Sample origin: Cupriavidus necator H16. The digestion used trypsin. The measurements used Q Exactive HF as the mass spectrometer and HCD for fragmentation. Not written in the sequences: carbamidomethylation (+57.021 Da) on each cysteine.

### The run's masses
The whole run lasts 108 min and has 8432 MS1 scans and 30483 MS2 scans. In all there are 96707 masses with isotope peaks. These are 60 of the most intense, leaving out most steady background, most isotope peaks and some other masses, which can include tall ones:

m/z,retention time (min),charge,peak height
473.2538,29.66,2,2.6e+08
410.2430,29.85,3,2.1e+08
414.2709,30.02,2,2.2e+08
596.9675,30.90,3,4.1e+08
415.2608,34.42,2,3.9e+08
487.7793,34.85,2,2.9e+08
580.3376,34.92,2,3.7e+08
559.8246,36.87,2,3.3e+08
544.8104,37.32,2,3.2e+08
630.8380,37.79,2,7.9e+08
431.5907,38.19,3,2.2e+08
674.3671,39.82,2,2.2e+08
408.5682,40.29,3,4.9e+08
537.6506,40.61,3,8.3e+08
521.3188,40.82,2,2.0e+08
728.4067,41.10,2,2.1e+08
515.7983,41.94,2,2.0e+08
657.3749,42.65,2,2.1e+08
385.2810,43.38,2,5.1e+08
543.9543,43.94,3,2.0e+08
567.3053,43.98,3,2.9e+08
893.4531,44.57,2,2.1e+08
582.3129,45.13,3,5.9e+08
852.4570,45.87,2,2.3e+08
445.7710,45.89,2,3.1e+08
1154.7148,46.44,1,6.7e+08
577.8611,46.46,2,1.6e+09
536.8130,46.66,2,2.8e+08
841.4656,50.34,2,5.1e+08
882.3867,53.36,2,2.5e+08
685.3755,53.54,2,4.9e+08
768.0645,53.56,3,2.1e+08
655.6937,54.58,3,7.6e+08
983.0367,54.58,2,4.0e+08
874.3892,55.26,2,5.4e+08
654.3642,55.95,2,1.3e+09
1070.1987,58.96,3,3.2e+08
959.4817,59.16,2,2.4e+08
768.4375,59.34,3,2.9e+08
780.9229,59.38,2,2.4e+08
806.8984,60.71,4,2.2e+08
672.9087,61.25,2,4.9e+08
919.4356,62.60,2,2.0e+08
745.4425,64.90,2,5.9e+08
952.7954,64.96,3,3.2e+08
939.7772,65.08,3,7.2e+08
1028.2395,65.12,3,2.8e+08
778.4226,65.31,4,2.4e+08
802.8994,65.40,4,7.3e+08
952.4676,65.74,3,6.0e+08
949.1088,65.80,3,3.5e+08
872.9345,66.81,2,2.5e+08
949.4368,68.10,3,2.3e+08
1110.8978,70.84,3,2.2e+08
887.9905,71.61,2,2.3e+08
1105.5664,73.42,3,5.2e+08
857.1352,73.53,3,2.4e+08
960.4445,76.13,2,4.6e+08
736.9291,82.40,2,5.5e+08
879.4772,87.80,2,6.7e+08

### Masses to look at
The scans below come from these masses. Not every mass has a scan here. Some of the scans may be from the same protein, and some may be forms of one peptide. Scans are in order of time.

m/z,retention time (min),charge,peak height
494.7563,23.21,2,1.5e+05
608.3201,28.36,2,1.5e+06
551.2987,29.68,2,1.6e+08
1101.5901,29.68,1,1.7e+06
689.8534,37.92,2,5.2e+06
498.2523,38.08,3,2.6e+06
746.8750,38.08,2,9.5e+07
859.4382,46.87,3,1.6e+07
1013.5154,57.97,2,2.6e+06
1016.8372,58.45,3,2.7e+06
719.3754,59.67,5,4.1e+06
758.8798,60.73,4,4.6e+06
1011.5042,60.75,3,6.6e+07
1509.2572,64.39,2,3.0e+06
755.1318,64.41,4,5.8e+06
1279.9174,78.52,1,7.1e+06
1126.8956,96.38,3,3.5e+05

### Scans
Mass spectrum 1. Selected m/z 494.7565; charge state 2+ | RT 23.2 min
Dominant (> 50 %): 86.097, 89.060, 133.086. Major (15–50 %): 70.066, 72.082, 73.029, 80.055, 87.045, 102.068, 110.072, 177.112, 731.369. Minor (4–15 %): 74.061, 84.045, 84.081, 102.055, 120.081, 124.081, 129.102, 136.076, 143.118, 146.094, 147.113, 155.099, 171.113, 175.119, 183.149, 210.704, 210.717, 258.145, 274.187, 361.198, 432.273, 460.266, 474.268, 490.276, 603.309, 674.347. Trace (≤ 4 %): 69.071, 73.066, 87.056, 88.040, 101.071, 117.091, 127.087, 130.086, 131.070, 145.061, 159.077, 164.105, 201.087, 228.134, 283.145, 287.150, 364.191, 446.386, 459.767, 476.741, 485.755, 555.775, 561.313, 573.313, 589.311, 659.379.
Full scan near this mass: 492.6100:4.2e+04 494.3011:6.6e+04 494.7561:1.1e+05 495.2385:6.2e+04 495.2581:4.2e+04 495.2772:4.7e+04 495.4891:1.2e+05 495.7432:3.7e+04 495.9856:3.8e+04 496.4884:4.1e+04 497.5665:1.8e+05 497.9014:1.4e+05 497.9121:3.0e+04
Call: SGLGAEAEVR
P(correct): 99%
Protein: ATP synthase subunit alpha (atpA, Q0K5M5)
Peak assignments: 72.082 = imm V; 84.045 = imm E-H2O; 86.097 = imm L/I; 102.055 = imm E; 145.061 = b2; 175.119 = y1; 228.134 = GLG internal; 258.145 = b3; 274.187 = y2; 474.268 = y4; 485.755 = p-H2O^2; 603.309 = y5; 674.347 = y6; 731.369 = y7

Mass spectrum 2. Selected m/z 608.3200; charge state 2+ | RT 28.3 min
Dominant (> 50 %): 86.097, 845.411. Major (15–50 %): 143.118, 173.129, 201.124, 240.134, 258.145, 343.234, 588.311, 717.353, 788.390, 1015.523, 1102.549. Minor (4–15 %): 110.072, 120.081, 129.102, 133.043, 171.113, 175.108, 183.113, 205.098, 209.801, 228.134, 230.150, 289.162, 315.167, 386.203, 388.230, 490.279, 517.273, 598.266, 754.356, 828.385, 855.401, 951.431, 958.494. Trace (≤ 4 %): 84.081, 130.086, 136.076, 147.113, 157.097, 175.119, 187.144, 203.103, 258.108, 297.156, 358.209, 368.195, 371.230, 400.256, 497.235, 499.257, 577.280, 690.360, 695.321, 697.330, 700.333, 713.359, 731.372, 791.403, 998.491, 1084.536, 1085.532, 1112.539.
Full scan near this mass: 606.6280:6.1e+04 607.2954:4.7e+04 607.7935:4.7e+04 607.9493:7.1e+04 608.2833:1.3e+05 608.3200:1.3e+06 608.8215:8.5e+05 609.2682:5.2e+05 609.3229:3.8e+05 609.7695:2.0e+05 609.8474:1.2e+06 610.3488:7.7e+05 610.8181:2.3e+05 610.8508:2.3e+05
Call: ISGLGAEAEVRN
P(correct): 99%
Protein: ATP synthase subunit alpha (atpA, Q0K5M5)
Peak assignments: 86.097 = imm L/I; 143.118 = GL-CO internal; 171.113 = GL internal; 173.129 = a2; 183.113 = b2-H2O; 201.124 = b2; 228.134 = GLG internal; 230.150 = a3; 240.134 = b3-H2O; 258.108 = GAE internal; 258.145 = b3; 289.162 = y2; 315.167 = SGLG internal; 343.234 = a4; 371.230 = b4; 388.230 = y3; 517.273 = y4; 588.311 = y5; 700.333 = y6-NH3; 717.353 = y6; 788.390 = y7; 828.385 = y8-NH3; 845.411 = y8; 958.494 = y9; 998.491 = y10-NH3; 1015.523 = y10; 1084.536 = y11-H2O; 1085.532 = y11-NH3; 1102.549 = y11

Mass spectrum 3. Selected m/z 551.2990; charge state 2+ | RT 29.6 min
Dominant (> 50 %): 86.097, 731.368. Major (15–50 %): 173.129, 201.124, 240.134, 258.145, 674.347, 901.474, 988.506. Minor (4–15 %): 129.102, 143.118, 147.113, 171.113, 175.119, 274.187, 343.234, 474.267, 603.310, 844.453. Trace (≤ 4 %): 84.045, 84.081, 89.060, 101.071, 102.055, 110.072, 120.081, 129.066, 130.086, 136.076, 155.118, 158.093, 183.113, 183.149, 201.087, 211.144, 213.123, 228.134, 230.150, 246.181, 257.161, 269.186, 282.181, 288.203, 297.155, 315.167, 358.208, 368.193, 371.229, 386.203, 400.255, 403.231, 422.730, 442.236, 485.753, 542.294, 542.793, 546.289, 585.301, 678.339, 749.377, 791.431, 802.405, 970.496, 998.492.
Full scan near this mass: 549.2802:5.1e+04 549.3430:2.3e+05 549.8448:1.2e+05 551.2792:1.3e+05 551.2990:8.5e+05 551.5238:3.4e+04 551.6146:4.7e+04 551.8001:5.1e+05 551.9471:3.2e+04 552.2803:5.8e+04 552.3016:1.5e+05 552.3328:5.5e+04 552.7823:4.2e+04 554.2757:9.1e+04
Against scan 1, the neutral mass is about 113.08 Da heavier. Shared peaks include scan 1's y1, y2, y4, y5, y6 and y7. Moved by the same mass: scan 1's b2 to 258.145 (b3 here), b3 to 371.229 (b4 here).
Call: ISGLGAEAEVR
P(correct): 99%
Protein: ATP synthase subunit alpha (atpA, Q0K5M5)
Peak assignments: 84.045 = imm E-H2O; 86.097 = imm L/I; 101.071 = GA-CO internal; 102.055 = imm E; 129.066 = GA internal; 143.118 = GL-CO internal; 158.093 = y1-NH3; 171.113 = GL internal; 173.129 = a2; 175.119 = y1; 183.113 = b2-H2O; 201.087 = AE internal; 201.124 = b2; 228.134 = GLG internal; 230.150 = a3; 240.134 = b3-H2O; 257.161 = y2-NH3; 258.145 = b3; 274.187 = y2; 315.167 = SGLG internal; 343.234 = a4; 371.229 = b4; 386.203 = y3-NH3; 403.231 = y3; 422.730 = y8^2; 442.236 = y9-H2O^2; 474.267 = y4; 485.753 = y10-H2O^2; 542.294 = p-H2O^2; 542.793 = p-H2O^2 13C; 585.301 = y5-H2O; 603.310 = y5; 674.347 = y6; 731.368 = y7; 844.453 = y8; 901.474 = y9; 970.496 = y10-H2O; 988.506 = y10

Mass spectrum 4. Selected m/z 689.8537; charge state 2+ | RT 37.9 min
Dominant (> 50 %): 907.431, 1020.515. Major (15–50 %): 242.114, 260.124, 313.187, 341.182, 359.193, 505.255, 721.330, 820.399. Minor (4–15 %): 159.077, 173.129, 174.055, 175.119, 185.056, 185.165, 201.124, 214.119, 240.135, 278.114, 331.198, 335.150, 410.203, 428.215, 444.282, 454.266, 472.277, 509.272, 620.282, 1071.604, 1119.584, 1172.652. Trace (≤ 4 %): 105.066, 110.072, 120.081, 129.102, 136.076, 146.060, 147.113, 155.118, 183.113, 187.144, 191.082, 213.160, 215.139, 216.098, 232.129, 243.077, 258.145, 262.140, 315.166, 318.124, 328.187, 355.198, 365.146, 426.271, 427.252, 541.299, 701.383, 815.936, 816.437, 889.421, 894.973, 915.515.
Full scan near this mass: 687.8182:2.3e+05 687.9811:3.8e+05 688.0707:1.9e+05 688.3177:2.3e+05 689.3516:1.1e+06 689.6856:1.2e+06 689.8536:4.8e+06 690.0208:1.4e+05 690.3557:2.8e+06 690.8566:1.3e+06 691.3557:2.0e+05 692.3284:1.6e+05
Call: TGTVISVTDGICR
P(correct): 99%
Protein: ATP synthase subunit alpha (atpA, Q0K5M5)
Peak assignments: 159.077 = b2; 173.129 = TV-CO internal; 175.119 = y1; 183.113 = TV-H2O internal; 185.165 = VI-CO internal; 201.124 = TV internal; 213.160 = VI internal; 232.129 = a3; 240.135 = GTV-H2O internal; 242.114 = b3-H2O; 258.145 = GTV internal; 260.124 = b3; 318.124 = y2-NH3; 331.198 = a4; 335.150 = y2; 341.182 = b4-H2O; 359.193 = b4; 444.282 = a5; 454.266 = b5-H2O; 472.277 = b5; 505.255 = y4; 541.299 = b6-H2O; 620.282 = y5; 721.330 = y6; 820.399 = y7; 889.421 = y8-H2O; 907.431 = y8; 1020.515 = y9; 1119.584 = y10

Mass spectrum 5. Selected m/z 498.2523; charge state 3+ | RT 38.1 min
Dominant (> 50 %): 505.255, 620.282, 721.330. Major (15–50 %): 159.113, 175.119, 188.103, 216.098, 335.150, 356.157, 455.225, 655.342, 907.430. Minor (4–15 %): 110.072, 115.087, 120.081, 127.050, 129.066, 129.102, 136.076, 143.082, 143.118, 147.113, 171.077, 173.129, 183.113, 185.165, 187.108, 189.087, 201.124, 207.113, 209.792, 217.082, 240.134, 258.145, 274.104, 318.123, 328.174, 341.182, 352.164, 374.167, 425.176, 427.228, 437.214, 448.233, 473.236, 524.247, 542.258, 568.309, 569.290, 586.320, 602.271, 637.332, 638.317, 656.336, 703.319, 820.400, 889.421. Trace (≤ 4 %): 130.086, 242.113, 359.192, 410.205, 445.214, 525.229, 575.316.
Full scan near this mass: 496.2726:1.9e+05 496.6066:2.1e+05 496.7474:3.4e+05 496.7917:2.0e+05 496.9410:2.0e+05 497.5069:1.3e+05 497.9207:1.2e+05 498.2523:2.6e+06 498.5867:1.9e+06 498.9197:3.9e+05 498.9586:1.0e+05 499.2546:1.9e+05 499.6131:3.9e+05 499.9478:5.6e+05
Relative to scan 4, this peptide measures about 114.04 Da heavier. Shared peaks include scan 4's y1, y2, y4, y5, y6, y7 and y8. Shifted by that mass: that scan's b3 to 374.167 (b4 here), b4 to 473.236 (b5 here), b5 to 586.320 (b6 here).
Call: NTGTVISVTDGICR
P(correct): 99%
Protein: ATP synthase subunit alpha (atpA, Q0K5M5)
Peak assignments: 159.113 = SV-CO internal; 173.129 = TV-CO internal; 175.119 = y1; 183.113 = TV-H2O internal; 187.108 = SV internal; 188.103 = a2; 189.087 = TD-CO internal; 201.124 = TV internal; 216.098 = b2; 217.082 = TD internal; 240.134 = GTV-H2O internal; 258.145 = GTV internal; 274.104 = TDG internal; 318.123 = y2-NH3; 335.150 = y2; 352.164 = y6-H2O^2; 356.157 = b4-H2O; 359.192 = TGTV internal; 374.167 = b4; 445.214 = y8-H2O^2; 448.233 = y3; 455.225 = b5-H2O; 473.236 = b5; 505.255 = y4; 568.309 = b6-H2O; 569.290 = b6-NH3; 586.320 = b6; 602.271 = y5-H2O; 620.282 = y5; 655.342 = b7-H2O; 703.319 = y6-H2O; 721.330 = y6; 820.400 = y7; 889.421 = y8-H2O; 907.430 = y8

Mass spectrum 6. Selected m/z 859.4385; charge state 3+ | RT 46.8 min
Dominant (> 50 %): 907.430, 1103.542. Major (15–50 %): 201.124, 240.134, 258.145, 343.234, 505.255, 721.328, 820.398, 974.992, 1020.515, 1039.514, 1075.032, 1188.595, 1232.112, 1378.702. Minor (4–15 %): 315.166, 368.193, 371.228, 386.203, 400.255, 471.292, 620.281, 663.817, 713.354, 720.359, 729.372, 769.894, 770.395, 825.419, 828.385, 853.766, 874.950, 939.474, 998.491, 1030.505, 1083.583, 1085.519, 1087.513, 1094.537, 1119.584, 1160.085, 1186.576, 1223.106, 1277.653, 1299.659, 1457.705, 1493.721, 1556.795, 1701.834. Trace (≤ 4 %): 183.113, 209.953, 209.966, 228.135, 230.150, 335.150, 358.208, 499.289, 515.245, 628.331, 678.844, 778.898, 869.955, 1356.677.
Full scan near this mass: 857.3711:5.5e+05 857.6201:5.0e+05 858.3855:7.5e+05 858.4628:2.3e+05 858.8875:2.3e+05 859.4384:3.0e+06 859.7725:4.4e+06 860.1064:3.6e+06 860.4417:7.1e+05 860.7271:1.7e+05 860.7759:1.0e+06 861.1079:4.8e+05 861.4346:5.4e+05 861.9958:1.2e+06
Against scan 5, the neutral mass is about 1083.56 Da heavier. Shared peaks include scan 5's y2, y4, y5, y6, y7 and y8. Shifted by that mass: that scan's b2 to 1299.659 (b13 here), b5 to 1556.795 (b16 here).
Call: ISGLGAEAEVRN(deam)TGTVISVTDGICR
P(correct): 98%
Protein: ATP synthase subunit alpha (atpA, Q0K5M5)
Peak assignments: 183.113 = b2-H2O; 201.124 = b2; 228.135 = GLG internal; 230.150 = a3; 240.134 = b3-H2O; 258.145 = b3; 315.166 = SGLG internal; 335.150 = y2; 343.234 = a4; 371.228 = b4; 471.292 = a6; 499.289 = b6; 505.255 = y4; 620.281 = y5; 628.331 = b7; 678.844 = b14^2; 720.359 = b15-H2O^2; 721.328 = y6; 729.372 = b15^2; 769.894 = b16-H2O^2; 770.395 = b16-H2O^2 13C; 778.898 = b16^2; 820.398 = y7; 825.419 = y15^2; 853.766 = p-NH3^3; 869.955 = b18-H2O^2; 874.950 = y16^2; 907.430 = y8; 939.474 = y17^2; 974.992 = y18^2; 1020.515 = y9; 1030.505 = y19-H2O^2; 1039.514 = y19^2; 1075.032 = y20^2; 1083.583 = b11; 1094.537 = y21-H2O^2; 1103.542 = y21^2; 1119.584 = y10; 1160.085 = y22^2; 1188.595 = y23^2; 1223.106 = y24-H2O^2; 1232.112 = y24^2; 1277.653 = y12; 1299.659 = b13; 1356.677 = b14; 1378.702 = y13; 1493.721 = y14; 1556.795 = b16

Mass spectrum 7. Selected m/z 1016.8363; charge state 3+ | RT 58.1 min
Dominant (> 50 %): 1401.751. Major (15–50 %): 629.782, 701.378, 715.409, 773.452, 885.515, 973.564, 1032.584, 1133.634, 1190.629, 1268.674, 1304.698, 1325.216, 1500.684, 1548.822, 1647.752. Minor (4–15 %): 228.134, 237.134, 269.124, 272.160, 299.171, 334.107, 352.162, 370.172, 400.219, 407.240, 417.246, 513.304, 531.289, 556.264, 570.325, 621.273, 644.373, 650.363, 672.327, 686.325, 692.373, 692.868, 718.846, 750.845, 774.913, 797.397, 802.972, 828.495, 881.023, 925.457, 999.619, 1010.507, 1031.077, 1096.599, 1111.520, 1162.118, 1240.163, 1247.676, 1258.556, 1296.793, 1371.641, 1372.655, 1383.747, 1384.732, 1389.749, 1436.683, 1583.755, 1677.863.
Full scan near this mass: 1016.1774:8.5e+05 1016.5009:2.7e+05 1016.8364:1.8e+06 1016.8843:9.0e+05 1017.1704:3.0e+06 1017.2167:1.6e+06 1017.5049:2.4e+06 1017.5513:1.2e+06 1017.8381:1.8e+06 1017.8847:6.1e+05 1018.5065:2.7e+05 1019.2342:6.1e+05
Call: VHGLSGVM(ox)QGEM(ox)LEFPGNTFGLALNLER
P(correct): 99%
Protein: ATP synthase subunit alpha (atpA, Q0K5M5)
Peak assignments: 228.134 = LN internal; 237.134 = b2; 269.124 = PGN internal; 299.171 = ALN internal; 334.107 = GEM(ox) internal; 370.172 = PGNT internal; 400.219 = y3-NH3; 407.240 = b4; 417.246 = y3; 531.289 = y4; 556.264 = b11^2; 621.273 = b12-NH3^2; 629.782 = b12^2; 644.373 = y5; 650.363 = b7; 686.325 = b13^2; 692.373 = y13-H2O^2; 692.868 = y13-NH3^2; 701.378 = y13^2; 715.409 = y6; 750.845 = b14^2; 774.913 = y14^2; 797.397 = b8; 828.495 = y7; 885.515 = y8; 925.457 = b9; 1032.584 = y9; 1111.520 = b11; 1133.634 = y10; 1247.676 = y11; 1258.556 = b12; 1304.698 = y12; 1371.641 = b13; 1372.655 = b13 13C; 1383.747 = y13-H2O; 1384.732 = y13-NH3; 1401.751 = y13; 1436.683 = b14-CH4SO; 1500.684 = b14; 1548.822 = y14; 1583.755 = b15-CH4SO; 1647.752 = b15; 1677.863 = y15

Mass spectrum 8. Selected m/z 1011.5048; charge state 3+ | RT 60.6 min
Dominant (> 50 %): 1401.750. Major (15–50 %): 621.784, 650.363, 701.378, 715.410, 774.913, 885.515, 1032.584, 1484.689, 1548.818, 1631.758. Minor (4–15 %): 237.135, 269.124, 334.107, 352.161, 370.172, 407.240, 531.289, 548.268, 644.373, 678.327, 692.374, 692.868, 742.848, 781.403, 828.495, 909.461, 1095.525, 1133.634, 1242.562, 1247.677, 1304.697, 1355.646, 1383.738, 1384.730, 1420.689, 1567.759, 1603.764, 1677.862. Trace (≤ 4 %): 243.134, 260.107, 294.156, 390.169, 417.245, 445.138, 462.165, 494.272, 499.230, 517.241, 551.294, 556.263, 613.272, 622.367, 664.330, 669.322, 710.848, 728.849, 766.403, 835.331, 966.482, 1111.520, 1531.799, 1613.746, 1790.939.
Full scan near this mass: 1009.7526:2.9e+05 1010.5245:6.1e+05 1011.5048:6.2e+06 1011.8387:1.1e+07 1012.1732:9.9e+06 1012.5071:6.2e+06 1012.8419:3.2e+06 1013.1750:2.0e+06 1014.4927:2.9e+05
Compared with scan 7, the neutral mass is about 15.99 Da lighter. Shared peaks include scan 7's y10, y11, y12, y13, y13^2, y14, y14^2 and y15. Shifted by that mass, divided by the ion's charge: that scan's b8 to 781.403, b9 to 909.461, b11 to 1095.525, b11^2 to 548.268, b12 to 1242.562.
Call: VHGLSGVMQGEM(ox)LEFPGNTFGLALNLER
P(correct): 99%
Protein: ATP synthase subunit alpha (atpA, Q0K5M5)
Peak assignments: 237.135 = b2; 243.134 = LE internal; 260.107 = MQ internal; 269.124 = PGN internal; 294.156 = b3; 334.107 = GEM(ox) internal; 370.172 = PGNT internal; 390.169 = EM(ox)L internal; 407.240 = b4; 417.245 = y3; 462.165 = QGEM(ox) internal; 494.272 = b5; 517.241 = PGNTF internal; 531.289 = y4; 548.268 = b11^2; 551.294 = b6; 613.272 = b12-NH3^2; 621.784 = b12^2; 622.367 = a7; 644.373 = y5; 650.363 = b7; 669.322 = b13-H2O^2; 678.327 = b13^2; 692.374 = y13-H2O^2; 692.868 = y13-NH3^2; 701.378 = y13^2; 715.410 = y6; 742.848 = b14^2; 766.403 = y14-NH3^2; 774.913 = y14^2; 781.403 = b8; 828.495 = y7; 885.515 = y8; 909.461 = b9; 966.482 = b10; 1032.584 = y9; 1095.525 = b11; 1133.634 = y10; 1242.562 = b12; 1247.677 = y11; 1304.697 = y12; 1355.646 = b13; 1383.738 = y13-H2O; 1384.730 = y13-NH3; 1401.750 = y13; 1420.689 = b27-H2O^2; 1484.689 = b14; 1531.799 = y14-NH3; 1548.818 = y14; 1567.759 = b15-CH4SO; 1603.764 = a15; 1613.746 = b15-H2O; 1631.758 = b15; 1677.862 = y15; 1790.939 = y16

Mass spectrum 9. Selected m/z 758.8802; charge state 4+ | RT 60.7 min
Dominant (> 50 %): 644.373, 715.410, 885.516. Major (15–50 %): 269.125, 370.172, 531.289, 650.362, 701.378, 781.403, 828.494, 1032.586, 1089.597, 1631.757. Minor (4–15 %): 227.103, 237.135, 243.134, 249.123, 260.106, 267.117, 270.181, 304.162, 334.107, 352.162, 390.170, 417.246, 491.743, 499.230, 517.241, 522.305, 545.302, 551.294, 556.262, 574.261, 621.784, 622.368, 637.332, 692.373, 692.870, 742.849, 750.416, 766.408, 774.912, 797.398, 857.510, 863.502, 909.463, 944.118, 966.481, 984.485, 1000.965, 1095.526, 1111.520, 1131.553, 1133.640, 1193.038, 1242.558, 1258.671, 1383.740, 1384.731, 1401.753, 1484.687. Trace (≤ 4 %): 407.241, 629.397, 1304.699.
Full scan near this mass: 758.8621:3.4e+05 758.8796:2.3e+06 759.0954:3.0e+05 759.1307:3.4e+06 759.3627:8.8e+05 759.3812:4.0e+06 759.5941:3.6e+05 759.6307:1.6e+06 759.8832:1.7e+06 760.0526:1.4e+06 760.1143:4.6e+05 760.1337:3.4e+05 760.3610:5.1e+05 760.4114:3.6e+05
The same neutral mass as scan 8, in a different charge state and at about the same time. The peaks in common include that scan's y7, y8, y9, y10, y12, y13, y13^2 and y14^2.
Call: VHGLSGVMQGEM(ox)LEFPGNTFGLALNLER
P(correct): 95%
Also possible: VHGLSGVM(ox)QGEMLEFPGNTFGLALNLER, 5%
The fragments leave the site open.
Protein: ATP synthase subunit alpha (atpA, Q0K5M5)
Peak assignments (top candidate): 237.135 = b2; 243.134 = LE internal; 249.123 = TF internal; 260.106 = MQ internal; 269.125 = PGN internal; 304.162 = y2; 334.107 = GEM(ox) internal; 370.172 = PGNT internal; 390.170 = EM(ox)L internal; 407.241 = b4; 417.246 = y3; 517.241 = PGNTF internal; 531.289 = y4; 551.294 = b6; 574.261 = PGNTFG internal; 621.784 = b12^2; 622.368 = a7; 644.373 = y5; 650.362 = b7; 692.373 = y13-H2O^2; 692.870 = y13-NH3^2; 701.378 = y13^2; 715.410 = y6; 742.849 = b14^2; 774.912 = y14^2; 781.403 = b8; 828.494 = y7; 885.516 = y8; 909.463 = b9; 966.481 = b10; 1000.965 = b19^2; 1032.586 = y9; 1095.526 = b11; 1133.640 = y10; 1242.558 = b12; 1304.699 = y12; 1383.740 = y13-H2O; 1384.731 = y13-NH3; 1401.753 = y13; 1484.687 = b14; 1631.757 = b15

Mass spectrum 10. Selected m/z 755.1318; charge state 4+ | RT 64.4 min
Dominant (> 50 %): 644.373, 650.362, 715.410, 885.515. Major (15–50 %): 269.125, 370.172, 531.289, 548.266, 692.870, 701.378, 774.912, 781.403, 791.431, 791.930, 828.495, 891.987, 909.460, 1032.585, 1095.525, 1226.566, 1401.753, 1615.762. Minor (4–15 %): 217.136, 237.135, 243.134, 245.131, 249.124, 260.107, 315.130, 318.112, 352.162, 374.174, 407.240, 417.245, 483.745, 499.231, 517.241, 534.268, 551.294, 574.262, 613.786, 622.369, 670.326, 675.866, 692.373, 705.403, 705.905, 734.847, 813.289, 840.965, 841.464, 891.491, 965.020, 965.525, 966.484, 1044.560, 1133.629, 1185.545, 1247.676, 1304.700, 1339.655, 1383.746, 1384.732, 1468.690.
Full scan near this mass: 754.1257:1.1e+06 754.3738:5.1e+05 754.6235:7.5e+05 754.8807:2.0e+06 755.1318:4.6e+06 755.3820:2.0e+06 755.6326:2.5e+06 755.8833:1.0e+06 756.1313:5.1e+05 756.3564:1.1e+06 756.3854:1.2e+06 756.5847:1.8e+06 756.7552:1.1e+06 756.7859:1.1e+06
Call: VHGLSGVMQGEMLEFPGNTFGLALNLER isolated at M+1
P(correct): 99%
Protein: ATP synthase subunit alpha (atpA, Q0K5M5)
Peak assignments: 217.136 = ML-CO internal; 237.135 = b2; 243.134 = LE internal; 245.131 = ML internal; 249.124 = TF internal; 260.107 = MQ internal; 269.125 = PGN internal; 315.130 = QGE internal; 318.112 = GEM internal; 370.172 = PGNT internal; 374.174 = EML internal; 407.240 = b4; 417.245 = y3; 483.745 = b10^2; 517.241 = PGNTF internal; 531.289 = y4; 548.266 = b11^2; 551.294 = b6; 574.262 = PGNTFG internal; 613.786 = b12^2; 622.369 = a7; 644.373 = y5; 650.362 = b7; 670.326 = b13^2; 692.373 = y13-H2O^2; 692.870 = y13-NH3^2; 701.378 = y13^2; 715.410 = y6; 734.847 = b14^2; 774.912 = y14^2; 781.403 = b8; 828.495 = y7; 885.515 = y8; 909.460 = b9; 966.484 = b10; 1032.585 = y9; 1095.525 = b11; 1133.629 = y10; 1226.566 = b12; 1247.676 = y11; 1304.700 = y12; 1339.655 = b13; 1383.746 = y13-H2O; 1384.732 = y13-NH3; 1401.753 = y13; 1468.690 = b14; 1615.762 = b15

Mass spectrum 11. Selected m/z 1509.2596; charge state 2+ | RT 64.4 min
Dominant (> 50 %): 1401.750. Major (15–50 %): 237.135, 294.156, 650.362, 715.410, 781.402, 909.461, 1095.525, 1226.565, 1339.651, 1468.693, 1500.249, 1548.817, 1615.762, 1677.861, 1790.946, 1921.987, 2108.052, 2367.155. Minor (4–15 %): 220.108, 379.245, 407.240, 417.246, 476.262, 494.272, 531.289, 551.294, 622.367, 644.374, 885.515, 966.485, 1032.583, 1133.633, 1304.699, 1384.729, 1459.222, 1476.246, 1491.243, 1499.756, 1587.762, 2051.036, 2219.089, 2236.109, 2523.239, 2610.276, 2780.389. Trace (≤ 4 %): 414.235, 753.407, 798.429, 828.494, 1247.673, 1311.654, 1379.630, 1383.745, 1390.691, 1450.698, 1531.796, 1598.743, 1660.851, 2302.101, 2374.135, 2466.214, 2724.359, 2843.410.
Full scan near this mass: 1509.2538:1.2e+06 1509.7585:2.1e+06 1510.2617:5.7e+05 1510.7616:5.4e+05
Call: VHGLSGVMQGEMLEFPGNTFGLALNLER isolated at M+1
P(correct): 99%
Protein: ATP synthase subunit alpha (atpA, Q0K5M5)
Peak assignments: 237.135 = b2; 294.156 = b3; 379.245 = a4; 407.240 = b4; 417.246 = y3; 476.262 = b5-H2O; 494.272 = b5; 531.289 = y4; 551.294 = b6; 622.367 = a7; 644.374 = y5; 650.362 = b7; 715.410 = y6; 753.407 = a8; 781.402 = b8; 828.494 = y7; 885.515 = y8; 909.461 = b9; 966.485 = b10; 1032.583 = y9; 1095.525 = b11; 1133.633 = y10; 1226.565 = b12; 1247.673 = y11; 1304.699 = y12; 1311.654 = a13; 1339.651 = b13; 1383.745 = y13-H2O; 1384.729 = y13-NH3; 1390.691 = y26^2; 1401.750 = y13; 1459.222 = y27^2; 1468.693 = b14; 1499.756 = p-H2O^2; 1500.249 = p-NH3^2; 1531.796 = y14-NH3; 1548.817 = y14; 1587.762 = a15; 1598.743 = b15-NH3; 1615.762 = b15; 1677.861 = y15; 1790.946 = y16; 1921.987 = y17; 2051.036 = y18; 2108.052 = y19; 2219.089 = y20-NH3; 2236.109 = y20; 2302.101 = b22; 2367.155 = y21; 2466.214 = y22; 2523.239 = y23; 2610.276 = y24; 2780.389 = y26

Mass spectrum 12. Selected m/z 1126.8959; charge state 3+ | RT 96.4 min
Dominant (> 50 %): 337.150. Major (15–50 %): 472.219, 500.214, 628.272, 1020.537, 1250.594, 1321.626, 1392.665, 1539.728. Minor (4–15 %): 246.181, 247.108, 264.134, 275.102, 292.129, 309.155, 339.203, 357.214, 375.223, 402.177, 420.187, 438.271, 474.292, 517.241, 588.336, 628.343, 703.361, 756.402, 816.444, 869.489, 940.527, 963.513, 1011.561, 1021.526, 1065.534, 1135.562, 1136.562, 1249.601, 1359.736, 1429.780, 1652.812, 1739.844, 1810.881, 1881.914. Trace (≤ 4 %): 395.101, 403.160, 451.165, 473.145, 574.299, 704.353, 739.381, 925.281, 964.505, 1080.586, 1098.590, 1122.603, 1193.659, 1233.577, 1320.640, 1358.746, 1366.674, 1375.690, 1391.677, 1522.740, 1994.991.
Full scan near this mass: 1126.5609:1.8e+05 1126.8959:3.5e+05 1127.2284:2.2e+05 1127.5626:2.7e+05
Call: QAQYQPQQVWQLAASLFAANN(deam)GFLDNVEVK
P(correct): 90%
Protein: a variant or close relative of ATP synthase subunit alpha (atpA, Q0K5M5)
Peak assignments: 246.181 = y2; 357.214 = y3-H2O; 375.223 = y3; 474.292 = y4; 588.336 = y5; 703.361 = y6; 816.444 = y7; 963.513 = y8; 1020.537 = y9; 1135.562 = y10; 1136.562 = y10 13C; 1249.601 = y11; 1320.640 = y12; 1391.677 = y13

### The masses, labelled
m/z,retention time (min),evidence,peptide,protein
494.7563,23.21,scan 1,SGLGAEAEVR,atpA
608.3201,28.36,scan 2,ISGLGAEAEVRN,atpA
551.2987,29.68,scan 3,ISGLGAEAEVR,atpA
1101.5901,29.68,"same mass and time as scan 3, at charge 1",ISGLGAEAEVR,atpA
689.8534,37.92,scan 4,TGTVISVTDGICR,atpA
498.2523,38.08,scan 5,NTGTVISVTDGICR,atpA
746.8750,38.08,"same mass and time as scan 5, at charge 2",NTGTVISVTDGICR,atpA
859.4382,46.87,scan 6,ISGLGAEAEVRN(deam)TGTVISVTDGICR,atpA
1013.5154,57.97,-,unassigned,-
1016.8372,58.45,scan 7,VHGLSGVM(ox)QGEM(ox)LEFPGNTFGLALNLER,atpA
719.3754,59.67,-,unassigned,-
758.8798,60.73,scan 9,VHGLSGVMQGEM(ox)LEFPGNTFGLALNLER (site uncertain),atpA
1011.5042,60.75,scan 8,VHGLSGVMQGEM(ox)LEFPGNTFGLALNLER,atpA
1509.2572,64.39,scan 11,VHGLSGVMQGEMLEFPGNTFGLALNLER isolated at M+1,atpA
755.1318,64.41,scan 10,VHGLSGVMQGEMLEFPGNTFGLALNLER isolated at M+1,atpA
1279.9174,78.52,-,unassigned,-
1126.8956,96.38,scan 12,QAQYQPQQVWQLAASLFAANN(deam)GFLDNVEVK,a variant or close relative of atpA

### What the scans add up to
- Scans 1, 2, 3, 4, 5, 6, 7, 8, 9, 10, 11 and 12: 8 peptides of ATP synthase subunit alpha (atpA, Q0K5M5) or of its close relatives.